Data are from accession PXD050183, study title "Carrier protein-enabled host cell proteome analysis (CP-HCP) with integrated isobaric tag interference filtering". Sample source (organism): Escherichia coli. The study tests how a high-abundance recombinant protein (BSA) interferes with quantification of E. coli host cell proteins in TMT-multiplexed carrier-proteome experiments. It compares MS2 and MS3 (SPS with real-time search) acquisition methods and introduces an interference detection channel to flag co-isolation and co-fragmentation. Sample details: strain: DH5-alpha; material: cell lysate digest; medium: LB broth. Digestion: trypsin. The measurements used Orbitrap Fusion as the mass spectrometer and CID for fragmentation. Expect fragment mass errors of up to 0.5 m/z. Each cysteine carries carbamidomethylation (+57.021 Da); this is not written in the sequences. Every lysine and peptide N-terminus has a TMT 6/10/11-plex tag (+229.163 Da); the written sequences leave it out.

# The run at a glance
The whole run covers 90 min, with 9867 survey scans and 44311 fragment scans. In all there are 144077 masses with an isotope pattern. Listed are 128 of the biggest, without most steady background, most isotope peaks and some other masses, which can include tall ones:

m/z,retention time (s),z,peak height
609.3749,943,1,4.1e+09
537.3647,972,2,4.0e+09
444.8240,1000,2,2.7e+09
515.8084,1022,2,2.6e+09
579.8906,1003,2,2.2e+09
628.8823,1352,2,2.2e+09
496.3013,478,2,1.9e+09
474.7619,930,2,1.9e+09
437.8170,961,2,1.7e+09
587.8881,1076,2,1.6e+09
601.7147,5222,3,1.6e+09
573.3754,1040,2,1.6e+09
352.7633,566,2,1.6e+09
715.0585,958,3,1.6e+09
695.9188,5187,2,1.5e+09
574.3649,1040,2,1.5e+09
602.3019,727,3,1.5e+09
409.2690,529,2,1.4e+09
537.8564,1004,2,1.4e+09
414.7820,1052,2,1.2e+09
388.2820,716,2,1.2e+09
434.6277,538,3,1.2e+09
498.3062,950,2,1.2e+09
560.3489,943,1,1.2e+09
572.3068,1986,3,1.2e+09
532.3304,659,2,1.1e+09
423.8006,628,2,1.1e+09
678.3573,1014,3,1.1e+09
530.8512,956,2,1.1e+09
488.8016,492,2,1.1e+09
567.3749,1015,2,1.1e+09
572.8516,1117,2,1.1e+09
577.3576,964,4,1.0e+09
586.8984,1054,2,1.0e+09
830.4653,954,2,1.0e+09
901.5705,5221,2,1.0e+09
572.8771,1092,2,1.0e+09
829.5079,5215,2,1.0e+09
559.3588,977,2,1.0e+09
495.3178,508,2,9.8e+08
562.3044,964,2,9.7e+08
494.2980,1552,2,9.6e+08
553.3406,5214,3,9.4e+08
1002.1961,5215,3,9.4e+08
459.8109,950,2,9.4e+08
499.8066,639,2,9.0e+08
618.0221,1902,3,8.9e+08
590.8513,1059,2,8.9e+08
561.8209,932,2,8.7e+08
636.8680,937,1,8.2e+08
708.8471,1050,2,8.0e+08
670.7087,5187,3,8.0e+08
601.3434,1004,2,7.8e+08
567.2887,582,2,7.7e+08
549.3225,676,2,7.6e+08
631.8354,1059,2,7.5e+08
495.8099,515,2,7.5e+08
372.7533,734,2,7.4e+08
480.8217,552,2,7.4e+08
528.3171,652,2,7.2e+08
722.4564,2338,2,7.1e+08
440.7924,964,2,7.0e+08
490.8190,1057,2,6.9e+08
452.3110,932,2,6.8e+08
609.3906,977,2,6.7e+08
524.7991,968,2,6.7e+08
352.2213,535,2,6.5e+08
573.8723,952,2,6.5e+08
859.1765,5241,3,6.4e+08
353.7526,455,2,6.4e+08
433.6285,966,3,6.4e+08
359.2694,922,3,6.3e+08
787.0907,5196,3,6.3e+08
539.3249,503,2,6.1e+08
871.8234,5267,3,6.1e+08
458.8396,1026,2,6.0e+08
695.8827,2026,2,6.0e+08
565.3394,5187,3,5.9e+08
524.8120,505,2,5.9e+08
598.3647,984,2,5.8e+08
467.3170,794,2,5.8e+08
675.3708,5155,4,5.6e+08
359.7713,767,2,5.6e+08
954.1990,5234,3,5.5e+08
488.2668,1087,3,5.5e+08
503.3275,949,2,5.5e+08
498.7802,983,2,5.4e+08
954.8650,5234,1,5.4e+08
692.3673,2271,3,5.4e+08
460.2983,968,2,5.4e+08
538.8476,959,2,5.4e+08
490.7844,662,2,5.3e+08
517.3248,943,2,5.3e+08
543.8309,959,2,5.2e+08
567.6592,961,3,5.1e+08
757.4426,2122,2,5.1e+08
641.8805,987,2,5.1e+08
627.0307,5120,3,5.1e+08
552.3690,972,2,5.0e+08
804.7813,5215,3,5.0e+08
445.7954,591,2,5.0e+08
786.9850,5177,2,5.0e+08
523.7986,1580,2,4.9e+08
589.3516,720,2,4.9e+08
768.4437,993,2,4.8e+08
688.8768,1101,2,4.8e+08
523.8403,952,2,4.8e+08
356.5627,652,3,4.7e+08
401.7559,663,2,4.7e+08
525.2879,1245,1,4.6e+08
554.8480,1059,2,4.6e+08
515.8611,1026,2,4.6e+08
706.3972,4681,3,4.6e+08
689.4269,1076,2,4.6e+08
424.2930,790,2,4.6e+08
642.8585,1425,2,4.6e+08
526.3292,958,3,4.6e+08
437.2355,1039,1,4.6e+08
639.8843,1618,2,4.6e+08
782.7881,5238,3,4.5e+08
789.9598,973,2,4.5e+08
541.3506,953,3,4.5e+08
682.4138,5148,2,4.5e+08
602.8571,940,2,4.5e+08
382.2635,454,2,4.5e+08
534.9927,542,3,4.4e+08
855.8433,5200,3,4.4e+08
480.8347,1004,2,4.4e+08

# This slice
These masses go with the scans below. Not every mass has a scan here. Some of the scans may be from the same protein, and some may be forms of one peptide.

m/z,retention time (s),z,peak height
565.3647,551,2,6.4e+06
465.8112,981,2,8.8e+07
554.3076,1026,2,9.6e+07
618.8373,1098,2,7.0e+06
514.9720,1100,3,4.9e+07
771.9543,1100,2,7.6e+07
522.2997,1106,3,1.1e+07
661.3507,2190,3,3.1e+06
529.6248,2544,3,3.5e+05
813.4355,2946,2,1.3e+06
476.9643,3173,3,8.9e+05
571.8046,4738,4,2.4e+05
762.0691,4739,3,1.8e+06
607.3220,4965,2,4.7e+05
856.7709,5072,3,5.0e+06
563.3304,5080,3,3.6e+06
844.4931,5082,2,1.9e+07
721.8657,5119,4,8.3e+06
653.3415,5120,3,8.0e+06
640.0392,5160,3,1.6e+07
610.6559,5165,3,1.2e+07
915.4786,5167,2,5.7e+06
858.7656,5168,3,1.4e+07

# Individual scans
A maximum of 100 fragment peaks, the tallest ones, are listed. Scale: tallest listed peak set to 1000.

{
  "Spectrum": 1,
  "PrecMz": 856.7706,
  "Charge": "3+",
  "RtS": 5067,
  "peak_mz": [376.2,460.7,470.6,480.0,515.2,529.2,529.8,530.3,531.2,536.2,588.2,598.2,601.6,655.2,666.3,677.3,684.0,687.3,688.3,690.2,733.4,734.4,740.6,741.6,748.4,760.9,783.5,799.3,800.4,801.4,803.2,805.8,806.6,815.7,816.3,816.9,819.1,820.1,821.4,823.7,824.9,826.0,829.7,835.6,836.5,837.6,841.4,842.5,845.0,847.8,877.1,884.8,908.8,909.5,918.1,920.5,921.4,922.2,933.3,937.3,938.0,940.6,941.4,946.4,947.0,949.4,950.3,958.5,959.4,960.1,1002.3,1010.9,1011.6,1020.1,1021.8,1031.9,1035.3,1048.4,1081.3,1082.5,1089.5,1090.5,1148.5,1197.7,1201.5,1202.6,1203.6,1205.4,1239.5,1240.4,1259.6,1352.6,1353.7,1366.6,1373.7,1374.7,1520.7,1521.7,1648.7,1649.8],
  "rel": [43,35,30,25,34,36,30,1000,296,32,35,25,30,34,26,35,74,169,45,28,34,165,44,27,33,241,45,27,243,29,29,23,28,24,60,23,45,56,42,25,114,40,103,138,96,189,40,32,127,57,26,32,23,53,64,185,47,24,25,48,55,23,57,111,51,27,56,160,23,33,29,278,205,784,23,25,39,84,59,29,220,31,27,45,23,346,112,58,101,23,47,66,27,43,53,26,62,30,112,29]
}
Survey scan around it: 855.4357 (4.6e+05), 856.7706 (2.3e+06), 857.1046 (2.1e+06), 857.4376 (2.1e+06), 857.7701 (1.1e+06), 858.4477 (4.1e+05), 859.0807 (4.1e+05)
Interpretation: DNEVLGTMIGNFQGEGM(+15.99)PGK (99%)
Protein: Uronate isomerase (uxaC, P0A8G3)
Peak assignments:
y(1)	376.2
y(3)	530.3
y(4)	677.3
y(5)	734.4
y(7)	920.5
y(8)	1048.4
y(10)^2	655.2
y(11)	1366.6
y(13)^2	805.8
b(3)	588.2
b(4)	687.3
b(5)	800.4
b(7)	958.5
b(8)	1089.5
b(9)	1202.6
b(10)	1259.6
b(11)	1373.7
b(12)	1520.7
b(12)^2	760.9
b(13)	1648.7
b(13)^2	824.9
b(16)^2	946.4
b(17)^2	1020.1
b(17)-H2O^2	1010.9
y(3)+i	531.2
b(4)+i	688.3
b(5)+i	801.4
y(7)+i	921.4
b(7)+i	959.4
b(8)+i	1090.5
b(9)+i	1203.6
b(11)+i	1374.7
b(12)+i	1521.7
b(13)+i	1649.8

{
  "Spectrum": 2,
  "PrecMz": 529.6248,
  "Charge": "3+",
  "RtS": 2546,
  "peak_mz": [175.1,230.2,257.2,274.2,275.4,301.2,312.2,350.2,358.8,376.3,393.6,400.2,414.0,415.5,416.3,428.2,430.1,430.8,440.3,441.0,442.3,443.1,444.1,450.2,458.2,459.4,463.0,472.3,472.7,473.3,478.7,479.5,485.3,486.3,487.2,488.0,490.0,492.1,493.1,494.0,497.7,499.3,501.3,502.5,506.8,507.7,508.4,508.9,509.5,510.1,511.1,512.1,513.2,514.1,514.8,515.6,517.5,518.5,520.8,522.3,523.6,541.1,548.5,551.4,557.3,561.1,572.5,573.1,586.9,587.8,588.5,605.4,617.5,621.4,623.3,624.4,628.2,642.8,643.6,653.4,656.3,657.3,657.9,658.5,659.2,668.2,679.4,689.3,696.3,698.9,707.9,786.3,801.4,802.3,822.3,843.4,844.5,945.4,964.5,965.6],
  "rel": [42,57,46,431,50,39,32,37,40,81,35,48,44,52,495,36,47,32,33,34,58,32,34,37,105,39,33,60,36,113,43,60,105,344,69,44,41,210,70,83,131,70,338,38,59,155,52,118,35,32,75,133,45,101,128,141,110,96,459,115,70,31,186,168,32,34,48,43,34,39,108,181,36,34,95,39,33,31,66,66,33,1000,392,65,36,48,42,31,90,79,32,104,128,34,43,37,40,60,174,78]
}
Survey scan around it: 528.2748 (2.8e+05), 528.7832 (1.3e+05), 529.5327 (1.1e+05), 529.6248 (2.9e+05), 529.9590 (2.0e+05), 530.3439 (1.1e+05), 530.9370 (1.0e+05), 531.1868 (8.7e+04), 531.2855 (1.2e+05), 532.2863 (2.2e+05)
Interpretation: FDIPVYHPDVR (99%)
Protein: Dipeptidyl carboxypeptidase (dcp, P24171)
Peak assignments:
y(1)	175.1
y(2)	274.2
y(4)	486.3
y(5)	623.3
y(6)	786.3
y(9)^2	548.5
b(5)	801.4
b(6)	964.5
b(7)^2	551.4
b(9)^2	657.3
y(4)+i	487.2
y(5)+i	624.4
b(5)+i	802.3
b(6)+i	965.6

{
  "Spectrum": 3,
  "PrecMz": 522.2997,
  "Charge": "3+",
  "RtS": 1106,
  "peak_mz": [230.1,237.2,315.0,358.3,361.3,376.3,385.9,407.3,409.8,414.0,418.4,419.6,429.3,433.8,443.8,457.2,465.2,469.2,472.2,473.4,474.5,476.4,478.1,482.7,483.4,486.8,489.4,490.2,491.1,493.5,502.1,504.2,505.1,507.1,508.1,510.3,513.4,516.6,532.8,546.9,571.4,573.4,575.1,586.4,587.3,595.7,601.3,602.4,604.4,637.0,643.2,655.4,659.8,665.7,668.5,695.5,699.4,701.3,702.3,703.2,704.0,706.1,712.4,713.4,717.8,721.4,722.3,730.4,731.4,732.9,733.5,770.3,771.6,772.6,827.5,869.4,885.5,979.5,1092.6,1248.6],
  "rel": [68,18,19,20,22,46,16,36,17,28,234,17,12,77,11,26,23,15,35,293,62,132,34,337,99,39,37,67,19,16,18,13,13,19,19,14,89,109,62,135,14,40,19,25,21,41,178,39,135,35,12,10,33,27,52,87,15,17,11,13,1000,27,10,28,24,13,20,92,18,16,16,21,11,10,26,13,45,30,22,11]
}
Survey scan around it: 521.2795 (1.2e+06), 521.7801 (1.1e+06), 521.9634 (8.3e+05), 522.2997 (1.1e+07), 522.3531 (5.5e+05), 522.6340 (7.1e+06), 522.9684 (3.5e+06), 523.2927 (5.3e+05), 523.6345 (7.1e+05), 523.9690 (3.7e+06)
Interpretation: unidentified

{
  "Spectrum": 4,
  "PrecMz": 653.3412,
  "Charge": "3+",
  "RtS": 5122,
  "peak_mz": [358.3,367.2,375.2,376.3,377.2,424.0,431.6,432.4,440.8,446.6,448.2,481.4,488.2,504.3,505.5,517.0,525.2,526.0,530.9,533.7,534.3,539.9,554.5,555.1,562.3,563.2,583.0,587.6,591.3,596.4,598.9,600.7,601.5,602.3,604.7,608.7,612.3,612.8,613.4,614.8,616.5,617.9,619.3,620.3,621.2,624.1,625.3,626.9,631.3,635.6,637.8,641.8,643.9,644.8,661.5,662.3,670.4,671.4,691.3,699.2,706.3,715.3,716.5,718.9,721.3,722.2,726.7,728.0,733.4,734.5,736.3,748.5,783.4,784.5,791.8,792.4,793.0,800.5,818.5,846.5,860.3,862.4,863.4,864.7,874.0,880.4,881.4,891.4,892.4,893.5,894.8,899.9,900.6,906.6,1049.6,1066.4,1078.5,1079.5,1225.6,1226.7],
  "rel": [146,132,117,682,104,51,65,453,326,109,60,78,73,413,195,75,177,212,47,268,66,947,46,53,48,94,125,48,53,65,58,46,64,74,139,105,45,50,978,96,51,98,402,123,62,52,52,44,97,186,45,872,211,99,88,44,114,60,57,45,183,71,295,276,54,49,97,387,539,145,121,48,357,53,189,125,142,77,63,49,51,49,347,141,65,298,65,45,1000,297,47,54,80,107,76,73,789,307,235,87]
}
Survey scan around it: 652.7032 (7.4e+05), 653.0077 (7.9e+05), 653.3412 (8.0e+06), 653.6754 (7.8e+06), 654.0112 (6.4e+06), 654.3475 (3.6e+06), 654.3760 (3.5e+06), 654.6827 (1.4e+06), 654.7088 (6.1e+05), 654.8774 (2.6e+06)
Interpretation: QFGSGWWFNDQK (99%)
Protein: Uronate isomerase (uxaC, P0A8G3)
Peak assignments:
y(1)	376.3
y(2)	504.3
y(3)	619.3
y(4)	733.4
y(4)^2	367.2
y(5)	880.4
y(5)^2	440.8
y(6)	1066.4
y(6)^2	533.7
y(7)^2	626.9
b(3)	562.3
b(5)	706.3
b(6)	892.4
b(6)^2	446.6
b(7)	1078.5
b(7)^2	539.9
b(8)	1225.6
b(8)^2	613.4
b(9)^2	670.4
b(10)^2	728.0
y(3)-NH3	602.3
y(4)-H2O	715.3
y(5)-H2O	862.4
y(5)-NH3	863.4
y(7)-H2O^2	617.9
b(4)-H2O	631.3
b(9)-H2O^2	661.5
b(11)^2 or y(11)-H2O^2	791.8
y(1)+i	377.2
y(3)+i	620.3
y(4)+i	734.5
y(5)+i	881.4
b(6)+i	893.5
b(7)+i	1079.5
b(8)+i	1226.7

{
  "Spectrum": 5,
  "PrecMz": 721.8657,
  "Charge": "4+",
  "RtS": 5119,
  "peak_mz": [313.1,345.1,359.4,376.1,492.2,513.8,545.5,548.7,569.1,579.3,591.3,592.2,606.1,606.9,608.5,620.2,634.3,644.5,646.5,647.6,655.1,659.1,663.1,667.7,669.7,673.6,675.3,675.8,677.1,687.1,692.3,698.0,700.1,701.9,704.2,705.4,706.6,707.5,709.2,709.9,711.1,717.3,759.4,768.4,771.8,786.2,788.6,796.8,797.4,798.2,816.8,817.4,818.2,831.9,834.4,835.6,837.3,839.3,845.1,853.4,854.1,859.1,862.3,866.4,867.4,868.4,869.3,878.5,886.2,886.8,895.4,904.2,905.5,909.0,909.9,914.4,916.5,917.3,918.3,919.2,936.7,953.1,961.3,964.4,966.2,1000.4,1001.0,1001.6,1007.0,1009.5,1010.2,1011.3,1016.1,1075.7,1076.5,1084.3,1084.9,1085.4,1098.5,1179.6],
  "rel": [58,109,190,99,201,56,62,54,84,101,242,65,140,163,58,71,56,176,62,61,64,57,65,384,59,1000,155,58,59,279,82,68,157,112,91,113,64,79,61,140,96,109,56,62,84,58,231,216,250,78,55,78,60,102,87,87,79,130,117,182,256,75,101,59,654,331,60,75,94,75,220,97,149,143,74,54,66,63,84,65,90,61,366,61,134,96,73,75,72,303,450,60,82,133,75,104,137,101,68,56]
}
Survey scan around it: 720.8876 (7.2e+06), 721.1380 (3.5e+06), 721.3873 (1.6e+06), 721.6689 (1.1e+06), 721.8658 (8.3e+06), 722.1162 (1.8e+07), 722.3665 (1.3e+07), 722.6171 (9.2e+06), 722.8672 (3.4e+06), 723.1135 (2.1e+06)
Interpretation: DFVEFPSQINEHWATHPQVFAR (99%)
Protein: Dipeptidyl carboxypeptidase (dcp, P24171)
Peak assignments:
y(6)^2	359.4
y(10)^2	606.9
y(11)^2	675.3
y(13)^2	797.4
y(14)^2	853.4
y(16)^2	961.3
y(17)^2	1009.5
y(17)^3	673.6
b(1)	345.1
b(3)	591.3
b(5)	867.4
b(6)	964.4
b(8)	1179.6
b(11)^2	768.4
b(15)^2	1016.1
y(3)-NH3	376.1
b(16)-H2O^2	1075.7
a(4)	692.3
y(4) or b(2)	492.2
b(3)+i	592.2
b(5)+i	868.4

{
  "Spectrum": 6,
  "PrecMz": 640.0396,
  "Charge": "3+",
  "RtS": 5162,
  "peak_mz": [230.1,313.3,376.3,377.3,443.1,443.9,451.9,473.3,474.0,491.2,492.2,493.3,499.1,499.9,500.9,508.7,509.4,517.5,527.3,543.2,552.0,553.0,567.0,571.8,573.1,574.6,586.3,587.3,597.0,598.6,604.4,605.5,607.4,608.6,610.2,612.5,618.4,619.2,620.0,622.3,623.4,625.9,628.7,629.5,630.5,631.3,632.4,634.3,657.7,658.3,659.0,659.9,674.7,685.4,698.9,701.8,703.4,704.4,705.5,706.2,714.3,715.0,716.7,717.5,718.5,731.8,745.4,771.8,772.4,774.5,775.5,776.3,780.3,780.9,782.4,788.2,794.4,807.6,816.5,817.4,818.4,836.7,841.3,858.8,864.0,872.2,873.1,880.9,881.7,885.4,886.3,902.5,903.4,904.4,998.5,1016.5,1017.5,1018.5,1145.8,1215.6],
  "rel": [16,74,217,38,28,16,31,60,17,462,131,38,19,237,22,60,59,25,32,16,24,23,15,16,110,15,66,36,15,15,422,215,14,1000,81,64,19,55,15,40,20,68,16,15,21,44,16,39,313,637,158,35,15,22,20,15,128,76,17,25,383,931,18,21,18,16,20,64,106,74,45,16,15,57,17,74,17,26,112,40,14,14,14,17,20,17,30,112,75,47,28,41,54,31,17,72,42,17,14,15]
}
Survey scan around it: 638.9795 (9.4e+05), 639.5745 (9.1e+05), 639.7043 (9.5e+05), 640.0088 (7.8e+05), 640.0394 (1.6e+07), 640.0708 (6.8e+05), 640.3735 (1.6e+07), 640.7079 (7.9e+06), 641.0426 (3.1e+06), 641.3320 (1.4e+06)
Interpretation: ASDELASIQAVIDK (99%)
Protein: Dipeptidyl carboxypeptidase (dcp, P24171)
Peak assignments:
y(1)	376.3
y(2)	491.2
y(3)	604.4
y(4)	703.4
y(5)	774.5
y(6)	902.5
y(8)^2	552.0
b(5)	745.4
b(6)	816.5
b(7)	903.4
b(8)	1016.5
b(9)^2	573.1
b(10)^2	608.6
b(11)^2	658.3
b(12)^2	714.3
b(13)^2	772.4
y(2)-H2O	473.3
y(4)-H2O	685.4
b(8)-H2O^2 or y(7)-NH3^2	499.9
y(1)+i	377.3
y(2)+i	492.2
y(3)+i	605.5
y(4)+i	704.4
y(5)+i	775.5
b(6)+i	817.4
b(7)+i	904.4
b(8)+i	1017.5

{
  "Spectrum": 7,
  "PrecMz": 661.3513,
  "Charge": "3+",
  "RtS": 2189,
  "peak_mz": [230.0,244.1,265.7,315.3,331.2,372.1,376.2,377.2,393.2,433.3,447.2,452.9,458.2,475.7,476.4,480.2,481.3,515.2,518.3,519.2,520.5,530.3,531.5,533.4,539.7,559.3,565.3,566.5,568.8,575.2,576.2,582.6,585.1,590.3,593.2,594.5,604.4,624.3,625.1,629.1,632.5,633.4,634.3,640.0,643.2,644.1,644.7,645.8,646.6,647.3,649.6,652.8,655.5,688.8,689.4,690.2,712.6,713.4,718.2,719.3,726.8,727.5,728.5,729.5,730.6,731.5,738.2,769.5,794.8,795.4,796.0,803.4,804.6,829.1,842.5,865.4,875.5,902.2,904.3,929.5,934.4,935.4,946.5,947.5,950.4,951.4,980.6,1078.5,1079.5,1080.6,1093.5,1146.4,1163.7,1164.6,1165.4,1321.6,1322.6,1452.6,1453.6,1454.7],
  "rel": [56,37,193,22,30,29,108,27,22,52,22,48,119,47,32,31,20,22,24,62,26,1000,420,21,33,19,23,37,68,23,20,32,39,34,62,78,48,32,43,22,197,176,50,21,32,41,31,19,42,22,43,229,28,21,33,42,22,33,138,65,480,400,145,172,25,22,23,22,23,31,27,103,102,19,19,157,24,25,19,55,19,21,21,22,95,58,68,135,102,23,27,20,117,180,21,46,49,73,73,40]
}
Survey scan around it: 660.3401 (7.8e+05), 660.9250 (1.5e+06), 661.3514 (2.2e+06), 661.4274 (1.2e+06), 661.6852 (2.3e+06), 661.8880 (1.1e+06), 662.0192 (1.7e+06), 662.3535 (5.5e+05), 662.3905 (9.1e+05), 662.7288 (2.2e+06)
Relative to scan 1, the neutral mass is about 586.26 Da lighter. Shared peaks include scan 1's y(1) and y(3). Shifted by that mass, divided by the ion's charge: scan 1's b(17)^2 to 726.8 (b(12)^2 here).
Interpretation: GTMIGNFQGEGMPGK (99%)
Protein: Uronate isomerase (uxaC, P0A8G3)
Peak assignments:
y(1)	376.2
y(2)	433.3
y(3)	530.3
y(3)^2	265.7
y(9)^2	590.3
b(3)	519.2
b(5)	689.4
b(6)	803.4
b(7)	950.4
b(7)^2	475.7
b(8)	1078.5
b(8)^2	539.7
b(11)	1321.6
b(12)	1452.6
b(12)^2	726.8
b(4) or b(10)^2	632.5
y(1)+i	377.2
y(3)+i	531.5
b(7)+i	951.4
b(8)+i	1079.5
b(12)+i	1453.6

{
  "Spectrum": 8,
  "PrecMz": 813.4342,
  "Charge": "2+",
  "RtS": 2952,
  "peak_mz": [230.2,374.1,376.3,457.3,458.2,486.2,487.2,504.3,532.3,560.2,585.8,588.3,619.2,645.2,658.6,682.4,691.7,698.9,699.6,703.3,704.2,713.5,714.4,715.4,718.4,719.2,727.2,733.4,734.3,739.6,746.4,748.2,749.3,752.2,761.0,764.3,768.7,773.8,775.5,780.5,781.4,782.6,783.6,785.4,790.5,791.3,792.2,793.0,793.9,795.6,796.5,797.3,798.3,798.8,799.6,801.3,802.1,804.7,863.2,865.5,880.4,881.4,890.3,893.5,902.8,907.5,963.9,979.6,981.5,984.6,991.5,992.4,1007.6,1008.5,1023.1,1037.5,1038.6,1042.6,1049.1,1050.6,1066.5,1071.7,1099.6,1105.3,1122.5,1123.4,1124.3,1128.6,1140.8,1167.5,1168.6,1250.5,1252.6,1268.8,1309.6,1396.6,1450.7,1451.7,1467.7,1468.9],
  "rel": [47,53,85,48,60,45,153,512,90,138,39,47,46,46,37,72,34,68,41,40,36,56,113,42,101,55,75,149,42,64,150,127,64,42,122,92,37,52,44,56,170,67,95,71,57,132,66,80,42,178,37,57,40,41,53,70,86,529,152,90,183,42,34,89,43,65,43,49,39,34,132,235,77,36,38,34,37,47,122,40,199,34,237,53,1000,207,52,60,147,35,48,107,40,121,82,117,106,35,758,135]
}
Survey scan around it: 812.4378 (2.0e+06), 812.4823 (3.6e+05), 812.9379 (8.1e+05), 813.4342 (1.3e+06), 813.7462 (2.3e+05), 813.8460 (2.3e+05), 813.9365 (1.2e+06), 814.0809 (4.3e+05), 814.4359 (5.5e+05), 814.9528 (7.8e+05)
Relative to scan 4, this peptide measures about 332.15 Da lighter. Recurring here: scan 4's y(1), y(2), y(3), y(4), y(5) and y(6). Shifted by that mass: that scan's b(5) to 374.1 (b(2) here), b(6) to 560.2 (b(3) here), b(7) to 746.4 (b(4) here), b(8) to 893.5 (b(5) here).
Interpretation: SGWWFNDQK (99%)
Protein: Uronate isomerase (uxaC, P0A8G3)
Peak assignments:
y(1)	376.3
y(2)	504.3
y(3)	619.2
y(4)	733.4
y(5)	880.4
y(6)	1066.5
y(7)	1252.6
y(8)	1309.6
b(2)	374.1
b(3)	560.2
b(4)	746.4
b(5)	893.5
b(6)	1007.6
b(7)	1122.5
b(8)	1250.5
y(2)-H2O	486.2
y(2)-NH3	487.2
a(3)	532.3
a(4)	718.4
a(5)	865.5
p-H2O^2	804.7
y(4)+i	734.3
y(5)+i	881.4
b(6)+i	1008.5
b(7)+i	1123.4

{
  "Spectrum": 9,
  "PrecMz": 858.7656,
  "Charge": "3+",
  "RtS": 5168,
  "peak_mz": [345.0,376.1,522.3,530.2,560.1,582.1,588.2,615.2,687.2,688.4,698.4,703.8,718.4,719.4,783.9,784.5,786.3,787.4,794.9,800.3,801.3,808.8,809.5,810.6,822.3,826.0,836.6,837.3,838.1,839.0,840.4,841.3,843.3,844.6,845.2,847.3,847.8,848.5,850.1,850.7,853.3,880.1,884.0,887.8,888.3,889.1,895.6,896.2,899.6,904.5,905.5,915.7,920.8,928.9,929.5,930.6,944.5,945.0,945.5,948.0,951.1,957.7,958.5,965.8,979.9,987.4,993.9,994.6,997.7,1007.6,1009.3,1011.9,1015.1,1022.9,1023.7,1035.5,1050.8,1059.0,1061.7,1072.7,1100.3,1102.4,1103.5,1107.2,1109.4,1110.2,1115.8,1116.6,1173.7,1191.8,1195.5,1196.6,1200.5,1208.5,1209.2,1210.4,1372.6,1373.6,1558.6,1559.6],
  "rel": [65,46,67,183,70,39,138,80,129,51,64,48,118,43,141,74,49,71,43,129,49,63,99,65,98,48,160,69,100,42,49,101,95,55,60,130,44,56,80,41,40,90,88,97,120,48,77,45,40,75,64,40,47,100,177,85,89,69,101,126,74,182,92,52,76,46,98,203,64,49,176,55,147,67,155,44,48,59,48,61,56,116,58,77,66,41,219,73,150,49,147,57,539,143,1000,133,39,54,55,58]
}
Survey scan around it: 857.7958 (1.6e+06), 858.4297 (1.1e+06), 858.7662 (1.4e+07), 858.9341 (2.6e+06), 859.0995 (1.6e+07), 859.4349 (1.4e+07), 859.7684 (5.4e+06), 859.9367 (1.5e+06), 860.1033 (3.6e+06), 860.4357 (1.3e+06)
Interpretation: no confident match

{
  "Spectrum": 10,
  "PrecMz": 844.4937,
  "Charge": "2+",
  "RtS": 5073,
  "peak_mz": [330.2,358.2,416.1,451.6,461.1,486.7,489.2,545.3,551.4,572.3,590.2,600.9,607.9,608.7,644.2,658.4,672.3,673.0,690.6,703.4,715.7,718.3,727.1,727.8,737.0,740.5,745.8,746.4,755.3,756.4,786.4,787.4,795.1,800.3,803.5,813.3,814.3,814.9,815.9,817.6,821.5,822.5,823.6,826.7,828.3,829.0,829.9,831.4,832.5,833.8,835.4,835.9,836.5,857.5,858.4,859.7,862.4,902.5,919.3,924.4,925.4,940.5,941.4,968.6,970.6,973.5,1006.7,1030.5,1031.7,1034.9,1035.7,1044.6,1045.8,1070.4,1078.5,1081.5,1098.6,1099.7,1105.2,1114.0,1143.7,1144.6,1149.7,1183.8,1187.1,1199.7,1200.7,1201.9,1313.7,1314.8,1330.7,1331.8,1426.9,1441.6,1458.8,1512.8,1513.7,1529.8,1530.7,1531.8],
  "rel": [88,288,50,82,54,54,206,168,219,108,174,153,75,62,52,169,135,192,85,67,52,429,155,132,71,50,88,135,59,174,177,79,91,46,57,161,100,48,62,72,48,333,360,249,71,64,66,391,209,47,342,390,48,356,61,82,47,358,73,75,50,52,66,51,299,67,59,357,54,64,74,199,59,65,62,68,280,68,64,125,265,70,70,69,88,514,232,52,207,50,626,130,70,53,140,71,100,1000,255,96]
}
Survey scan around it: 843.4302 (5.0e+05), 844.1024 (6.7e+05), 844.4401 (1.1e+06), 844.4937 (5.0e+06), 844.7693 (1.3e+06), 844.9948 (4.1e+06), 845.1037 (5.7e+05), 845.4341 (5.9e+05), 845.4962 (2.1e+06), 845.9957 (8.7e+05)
Interpretation: QMTQLAQLGLLSR (99%)
Protein: Uronate isomerase (uxaC, P0A8G3)
Peak assignments:
y(5)	545.3
y(6)	658.4
y(7)	786.4
y(8)	857.5
y(9)	970.6
y(10)	1098.6
y(11)	1199.7
y(12)	1330.7
b(1)	358.2
b(2)	489.2
b(3)	590.2
b(4)	718.3
b(5)	831.4
b(6)	902.5
b(7)	1030.5
b(8)	1143.7
b(10)	1313.7
b(11)	1426.9
b(12)	1513.7
y(10)-NH3	1081.5
b(3)-H2O	572.3
b(5)-H2O	813.3
a(1)	330.2
a(5)	803.5
p-H2O^2	835.4
y(7)+i	787.4
b(5)-H2O+i	814.3
b(5)+i	832.5
y(8)+i	858.4
b(7)+i	1031.7
y(10)+i	1099.7
b(8)+i	1144.6
b(10)+i	1314.8
y(12)+i	1331.8

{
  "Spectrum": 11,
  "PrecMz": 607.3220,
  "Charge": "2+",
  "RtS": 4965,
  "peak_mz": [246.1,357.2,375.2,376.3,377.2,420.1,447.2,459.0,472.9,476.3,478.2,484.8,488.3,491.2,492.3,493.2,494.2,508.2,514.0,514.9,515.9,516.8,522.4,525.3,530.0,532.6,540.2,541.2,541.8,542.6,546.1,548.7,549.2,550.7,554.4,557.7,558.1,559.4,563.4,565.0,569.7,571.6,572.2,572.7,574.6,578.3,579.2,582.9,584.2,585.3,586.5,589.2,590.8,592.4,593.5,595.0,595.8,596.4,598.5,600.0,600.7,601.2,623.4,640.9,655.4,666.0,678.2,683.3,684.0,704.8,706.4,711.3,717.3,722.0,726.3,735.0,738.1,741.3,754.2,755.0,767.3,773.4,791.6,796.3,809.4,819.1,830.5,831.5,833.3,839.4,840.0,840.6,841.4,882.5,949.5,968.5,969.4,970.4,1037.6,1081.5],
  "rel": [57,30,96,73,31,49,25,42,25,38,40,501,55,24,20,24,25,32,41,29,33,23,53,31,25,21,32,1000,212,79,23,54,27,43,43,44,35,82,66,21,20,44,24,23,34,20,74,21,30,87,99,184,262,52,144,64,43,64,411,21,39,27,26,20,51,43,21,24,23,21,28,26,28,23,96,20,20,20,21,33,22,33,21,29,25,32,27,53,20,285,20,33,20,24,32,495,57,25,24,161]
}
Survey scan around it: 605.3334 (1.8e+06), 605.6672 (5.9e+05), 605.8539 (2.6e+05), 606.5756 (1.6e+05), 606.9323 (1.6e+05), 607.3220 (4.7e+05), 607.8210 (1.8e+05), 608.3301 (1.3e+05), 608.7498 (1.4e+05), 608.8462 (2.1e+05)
Interpretation: DYFAIELN (99%)
Protein: Uronate isomerase (uxaC, P0A8G3)
Peak assignments:
y(2)	246.1
y(3)	375.2
y(4)	488.3
y(5)	559.4
y(6)	706.4
b(2)	508.2
b(3)	655.4
b(4)	726.3
b(5)	839.4
b(6)	968.5
b(7)	1081.5
y(3)-H2O	357.2
p-H2O^2	598.5
b(6)+i	969.4

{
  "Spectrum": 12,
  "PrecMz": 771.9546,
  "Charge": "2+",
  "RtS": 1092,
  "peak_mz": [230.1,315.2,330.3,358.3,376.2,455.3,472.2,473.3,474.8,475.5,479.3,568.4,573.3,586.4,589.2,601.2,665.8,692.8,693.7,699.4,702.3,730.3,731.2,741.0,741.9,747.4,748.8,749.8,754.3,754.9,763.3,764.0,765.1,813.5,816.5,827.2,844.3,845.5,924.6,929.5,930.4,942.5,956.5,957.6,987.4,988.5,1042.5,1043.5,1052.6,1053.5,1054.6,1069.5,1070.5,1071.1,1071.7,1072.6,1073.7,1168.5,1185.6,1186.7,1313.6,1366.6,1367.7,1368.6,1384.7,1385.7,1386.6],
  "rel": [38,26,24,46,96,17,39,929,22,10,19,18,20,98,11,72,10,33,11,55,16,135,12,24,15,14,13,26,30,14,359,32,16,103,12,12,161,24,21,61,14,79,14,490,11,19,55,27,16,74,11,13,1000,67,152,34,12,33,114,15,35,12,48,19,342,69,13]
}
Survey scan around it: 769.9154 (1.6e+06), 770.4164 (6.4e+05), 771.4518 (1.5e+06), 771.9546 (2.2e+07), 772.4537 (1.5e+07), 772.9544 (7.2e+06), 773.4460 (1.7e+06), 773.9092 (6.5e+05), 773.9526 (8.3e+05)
Interpretation: QNEENLLPK (99%)
Protein: Uronate isomerase (uxaC, P0A8G3)
Peak assignments:
y(1)	376.2
y(2)	473.3
y(3)	586.4
y(4)	699.4
y(5)	813.5
y(6)	942.5
y(8)	1185.6
b(2)	472.2
b(3)	601.2
b(4)	730.3
b(5)	844.3
b(6)	957.6
b(7)	1070.5
y(6)-H2O	924.6
y(8)-NH3	1168.5
a(1)	330.3
a(3)	573.3
a(6)	929.5
a(7)	1042.5
p-H2O^2	763.3
b(4)+i	731.2
y(8)+i	1186.7

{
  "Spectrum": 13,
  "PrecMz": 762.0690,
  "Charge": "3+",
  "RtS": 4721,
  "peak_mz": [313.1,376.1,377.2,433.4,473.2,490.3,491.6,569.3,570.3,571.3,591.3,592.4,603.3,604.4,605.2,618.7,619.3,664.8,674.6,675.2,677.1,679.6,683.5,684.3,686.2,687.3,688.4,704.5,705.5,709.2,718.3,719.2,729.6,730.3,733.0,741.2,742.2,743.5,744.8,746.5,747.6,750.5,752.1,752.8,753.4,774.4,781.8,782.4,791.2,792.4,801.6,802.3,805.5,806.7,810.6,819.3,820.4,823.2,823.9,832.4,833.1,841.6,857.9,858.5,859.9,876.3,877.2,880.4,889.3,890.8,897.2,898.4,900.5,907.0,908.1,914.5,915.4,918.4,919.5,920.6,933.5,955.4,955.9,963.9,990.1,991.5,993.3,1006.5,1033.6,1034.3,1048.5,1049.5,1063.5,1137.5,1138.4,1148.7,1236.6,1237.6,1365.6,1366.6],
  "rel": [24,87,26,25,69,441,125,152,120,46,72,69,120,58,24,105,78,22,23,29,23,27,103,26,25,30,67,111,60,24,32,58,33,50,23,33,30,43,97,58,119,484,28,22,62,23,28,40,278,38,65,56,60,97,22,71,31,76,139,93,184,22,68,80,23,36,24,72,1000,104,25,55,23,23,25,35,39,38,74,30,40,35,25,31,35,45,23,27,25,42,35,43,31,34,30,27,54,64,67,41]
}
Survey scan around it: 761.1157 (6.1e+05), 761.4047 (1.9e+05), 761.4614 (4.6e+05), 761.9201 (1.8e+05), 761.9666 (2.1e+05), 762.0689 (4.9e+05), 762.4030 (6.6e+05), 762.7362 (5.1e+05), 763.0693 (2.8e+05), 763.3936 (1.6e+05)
Interpretation: SGGAWMGNFVEQSTLNK (99%)
Protein: Dipeptidyl carboxypeptidase (dcp, P24171)
Peak assignments:
y(1)	376.1
y(2)	490.3
y(3)	603.3
y(4)	704.5
y(6)	919.5
y(7)	1048.5
b(5)	688.4
b(6)	819.3
b(7)	876.3
b(9)	1137.5
b(9)^2	569.3
b(10)	1236.6
b(10)^2	618.7
b(11)	1365.6
b(11)^2	683.5
b(12)^2	747.6
b(14)-H2O^2	832.4
b(15)-H2O^2	889.3
b(13)^2 or y(5)	791.2
y(1)+i	377.2
y(3)+i	604.4
y(4)+i	705.5
b(6)+i	820.4
b(7)+i	877.2
y(6)+i	920.6
b(9)+i	1138.4
b(11)+i	1366.6

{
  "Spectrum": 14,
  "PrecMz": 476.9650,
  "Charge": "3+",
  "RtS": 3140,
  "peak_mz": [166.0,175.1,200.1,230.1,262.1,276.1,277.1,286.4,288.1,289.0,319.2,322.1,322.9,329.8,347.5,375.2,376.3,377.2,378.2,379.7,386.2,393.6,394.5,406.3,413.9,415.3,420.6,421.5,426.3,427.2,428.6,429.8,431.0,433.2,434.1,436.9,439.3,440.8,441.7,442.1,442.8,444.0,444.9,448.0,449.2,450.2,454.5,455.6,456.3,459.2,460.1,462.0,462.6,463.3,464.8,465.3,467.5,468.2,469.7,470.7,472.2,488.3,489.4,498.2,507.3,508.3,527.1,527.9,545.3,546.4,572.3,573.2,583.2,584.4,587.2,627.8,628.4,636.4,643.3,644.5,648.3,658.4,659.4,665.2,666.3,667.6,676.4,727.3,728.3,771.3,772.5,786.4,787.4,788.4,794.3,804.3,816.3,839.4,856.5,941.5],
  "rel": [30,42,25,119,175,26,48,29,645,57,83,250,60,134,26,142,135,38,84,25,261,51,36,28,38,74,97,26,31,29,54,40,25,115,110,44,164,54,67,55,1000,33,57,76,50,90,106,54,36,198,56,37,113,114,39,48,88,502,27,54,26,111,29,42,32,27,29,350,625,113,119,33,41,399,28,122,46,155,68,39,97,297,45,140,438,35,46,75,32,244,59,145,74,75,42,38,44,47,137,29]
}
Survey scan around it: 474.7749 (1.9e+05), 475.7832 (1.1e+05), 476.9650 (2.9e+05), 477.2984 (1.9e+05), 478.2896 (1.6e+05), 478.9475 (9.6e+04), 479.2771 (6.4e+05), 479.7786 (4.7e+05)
Against scan 10, the neutral mass is about 259.10 Da lighter. The peaks in common include scan 10's y(5), y(6) and y(7). Moved by the same mass: that scan's b(4) to 459.2 (b(2) here), b(5) to 572.3 (b(3) here), b(6) to 643.3 (b(4) here), b(7) to 771.3 (b(5) here).
Interpretation: TQLAQLGLLSR (99%)
Protein: Uronate isomerase (uxaC, P0A8G3)
Peak assignments:
y(1)	175.1
y(2)	262.1
y(3)	375.2
y(4)	488.3
y(5)	545.3
y(6)	658.4
y(6)^2	329.8
y(7)	786.4
b(2)	459.2
b(2)^2	230.1
b(3)	572.3
b(4)	643.3
b(5)	771.3
b(5)^2	386.2
b(6)^2	442.8
b(7)	941.5
b(8)^2	527.9
b(9)^2	584.4
b(10)^2	627.8
b(2)+i	460.1
y(4)+i	489.4
y(5)+i	546.4
b(3)+i	573.2
y(6)+i	659.4
b(5)+i	772.5
y(7)+i	787.4

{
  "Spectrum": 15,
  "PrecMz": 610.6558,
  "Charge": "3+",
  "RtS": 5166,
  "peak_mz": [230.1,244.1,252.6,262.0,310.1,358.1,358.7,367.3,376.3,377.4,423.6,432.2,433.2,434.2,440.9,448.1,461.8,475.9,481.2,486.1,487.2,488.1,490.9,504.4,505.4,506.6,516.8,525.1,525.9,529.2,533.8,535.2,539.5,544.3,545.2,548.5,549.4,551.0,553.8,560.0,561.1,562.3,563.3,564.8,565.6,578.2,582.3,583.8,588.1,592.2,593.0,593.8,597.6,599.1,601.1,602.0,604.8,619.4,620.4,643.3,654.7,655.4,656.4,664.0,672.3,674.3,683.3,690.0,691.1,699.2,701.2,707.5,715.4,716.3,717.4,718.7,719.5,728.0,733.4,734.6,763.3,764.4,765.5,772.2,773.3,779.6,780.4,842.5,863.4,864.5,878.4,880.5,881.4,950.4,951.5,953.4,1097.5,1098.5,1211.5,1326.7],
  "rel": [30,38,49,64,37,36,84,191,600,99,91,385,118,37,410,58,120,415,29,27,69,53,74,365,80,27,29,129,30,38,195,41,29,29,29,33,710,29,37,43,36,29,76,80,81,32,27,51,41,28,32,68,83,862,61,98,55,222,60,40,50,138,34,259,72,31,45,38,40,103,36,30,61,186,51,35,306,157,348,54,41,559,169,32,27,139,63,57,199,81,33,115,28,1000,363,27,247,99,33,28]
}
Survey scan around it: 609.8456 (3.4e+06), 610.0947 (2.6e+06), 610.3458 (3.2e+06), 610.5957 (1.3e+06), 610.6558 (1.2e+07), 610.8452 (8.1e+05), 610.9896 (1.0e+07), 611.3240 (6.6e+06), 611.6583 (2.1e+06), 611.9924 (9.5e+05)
Against scan 4, the neutral mass is about 128.06 Da lighter. Shared peaks include scan 4's y(1), y(2), y(3), y(4), y(4)^2, y(5), y(5)^2 and y(6)^2. Shifted by that mass, divided by the ion's charge: that scan's b(5) to 578.2 (b(4) here), b(6) to 764.4 (b(5) here), b(7) to 950.4 (b(6) here), b(7)^2 to 475.9 (b(6)^2 here), b(8) to 1097.5 (b(7) here).
Interpretation: FGSGWWFNDQK (99%)
Protein: Uronate isomerase (uxaC, P0A8G3)
Peak assignments:
y(1)	376.3
y(2)	504.4
y(3)	619.4
y(4)	733.4
y(4)^2	367.3
y(5)	880.5
y(5)^2	440.9
y(6)^2	533.8
y(8)^2	655.4
y(9)^2	699.2
b(4)	578.2
b(5)	764.4
b(6)	950.4
b(6)^2	475.9
b(7)	1097.5
b(7)^2	549.4
b(8)	1211.5
b(9)	1326.7
b(9)^2	664.0
b(10)^2	728.0
y(4)-H2O	715.4
y(4)-NH3	716.3
y(5)-NH3	863.4
y(1)+i	377.4
y(2)+i	505.4
y(3)+i	620.4
y(4)-NH3+i	717.4
y(4)+i	734.6
b(5)+i	765.5
y(5)-NH3+i	864.5
y(5)+i	881.4
b(6)+i	951.5
b(7)+i	1098.5

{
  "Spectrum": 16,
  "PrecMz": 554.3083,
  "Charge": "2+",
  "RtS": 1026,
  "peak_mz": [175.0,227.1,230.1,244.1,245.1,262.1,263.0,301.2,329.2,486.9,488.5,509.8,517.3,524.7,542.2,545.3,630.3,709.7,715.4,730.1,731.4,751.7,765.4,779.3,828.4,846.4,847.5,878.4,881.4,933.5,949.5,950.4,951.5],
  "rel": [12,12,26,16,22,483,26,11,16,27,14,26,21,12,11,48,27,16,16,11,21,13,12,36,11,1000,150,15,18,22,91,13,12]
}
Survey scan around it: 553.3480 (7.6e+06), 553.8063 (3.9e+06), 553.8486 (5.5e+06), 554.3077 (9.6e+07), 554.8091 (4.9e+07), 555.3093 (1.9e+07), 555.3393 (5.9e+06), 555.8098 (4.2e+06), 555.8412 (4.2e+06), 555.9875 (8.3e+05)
Interpretation: VGMLTDSR (99%)
Protein: Uronate isomerase (uxaC, P0A8G3)
Peak assignments:
y(2)	262.1
y(7)	779.3
b(3)	517.3
b(4)	630.3
b(5)	731.4
b(6)	846.4
b(7)	933.5
y(2)-NH3	245.1
b(6)-H2O	828.4
p-H2O^2	545.3
b(6)+i	847.5

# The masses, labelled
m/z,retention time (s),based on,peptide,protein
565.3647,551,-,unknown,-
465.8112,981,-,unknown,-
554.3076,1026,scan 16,VGMLTDSR,uxaC
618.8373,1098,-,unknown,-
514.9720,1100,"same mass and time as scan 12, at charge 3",QNEENLLPK,uxaC
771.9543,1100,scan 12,QNEENLLPK,uxaC
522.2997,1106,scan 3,unknown,-
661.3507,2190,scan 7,GTMIGNFQGEGMPGK,uxaC
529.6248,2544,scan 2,FDIPVYHPDVR,dcp
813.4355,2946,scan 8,SGWWFNDQK,uxaC
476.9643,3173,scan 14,TQLAQLGLLSR,uxaC
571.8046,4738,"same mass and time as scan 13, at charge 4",SGGAWMGNFVEQSTLNK,dcp
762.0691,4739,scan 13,SGGAWMGNFVEQSTLNK,dcp
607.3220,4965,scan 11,DYFAIELN,uxaC
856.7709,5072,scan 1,DNEVLGTMIGNFQGEGM(+15.99)PGK,uxaC
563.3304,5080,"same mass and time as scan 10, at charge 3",QMTQLAQLGLLSR,uxaC
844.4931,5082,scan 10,QMTQLAQLGLLSR,uxaC
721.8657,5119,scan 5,DFVEFPSQINEHWATHPQVFAR,dcp
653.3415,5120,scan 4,QFGSGWWFNDQK,uxaC
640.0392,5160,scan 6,ASDELASIQAVIDK,dcp
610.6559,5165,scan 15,FGSGWWFNDQK,uxaC
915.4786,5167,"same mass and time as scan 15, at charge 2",FGSGWWFNDQK,uxaC
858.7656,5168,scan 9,unknown,-

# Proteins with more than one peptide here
- Scans 1, 4, 7, 8, 10, 11, 12, 14, 15 and 16: 10 peptides of Uronate isomerase (uxaC, P0A8G3). These scans cover residues 337-345, 355-374, 376-387, 393-405, 407-414 and 463-470 of its 470 residues.
- Scans 2, 5, 6 and 13: 4 peptides of Dipeptidyl carboxypeptidase (dcp, P24171). These scans cover residues 312-325, 386-396, 422-438 and 496-517 of its 681 residues.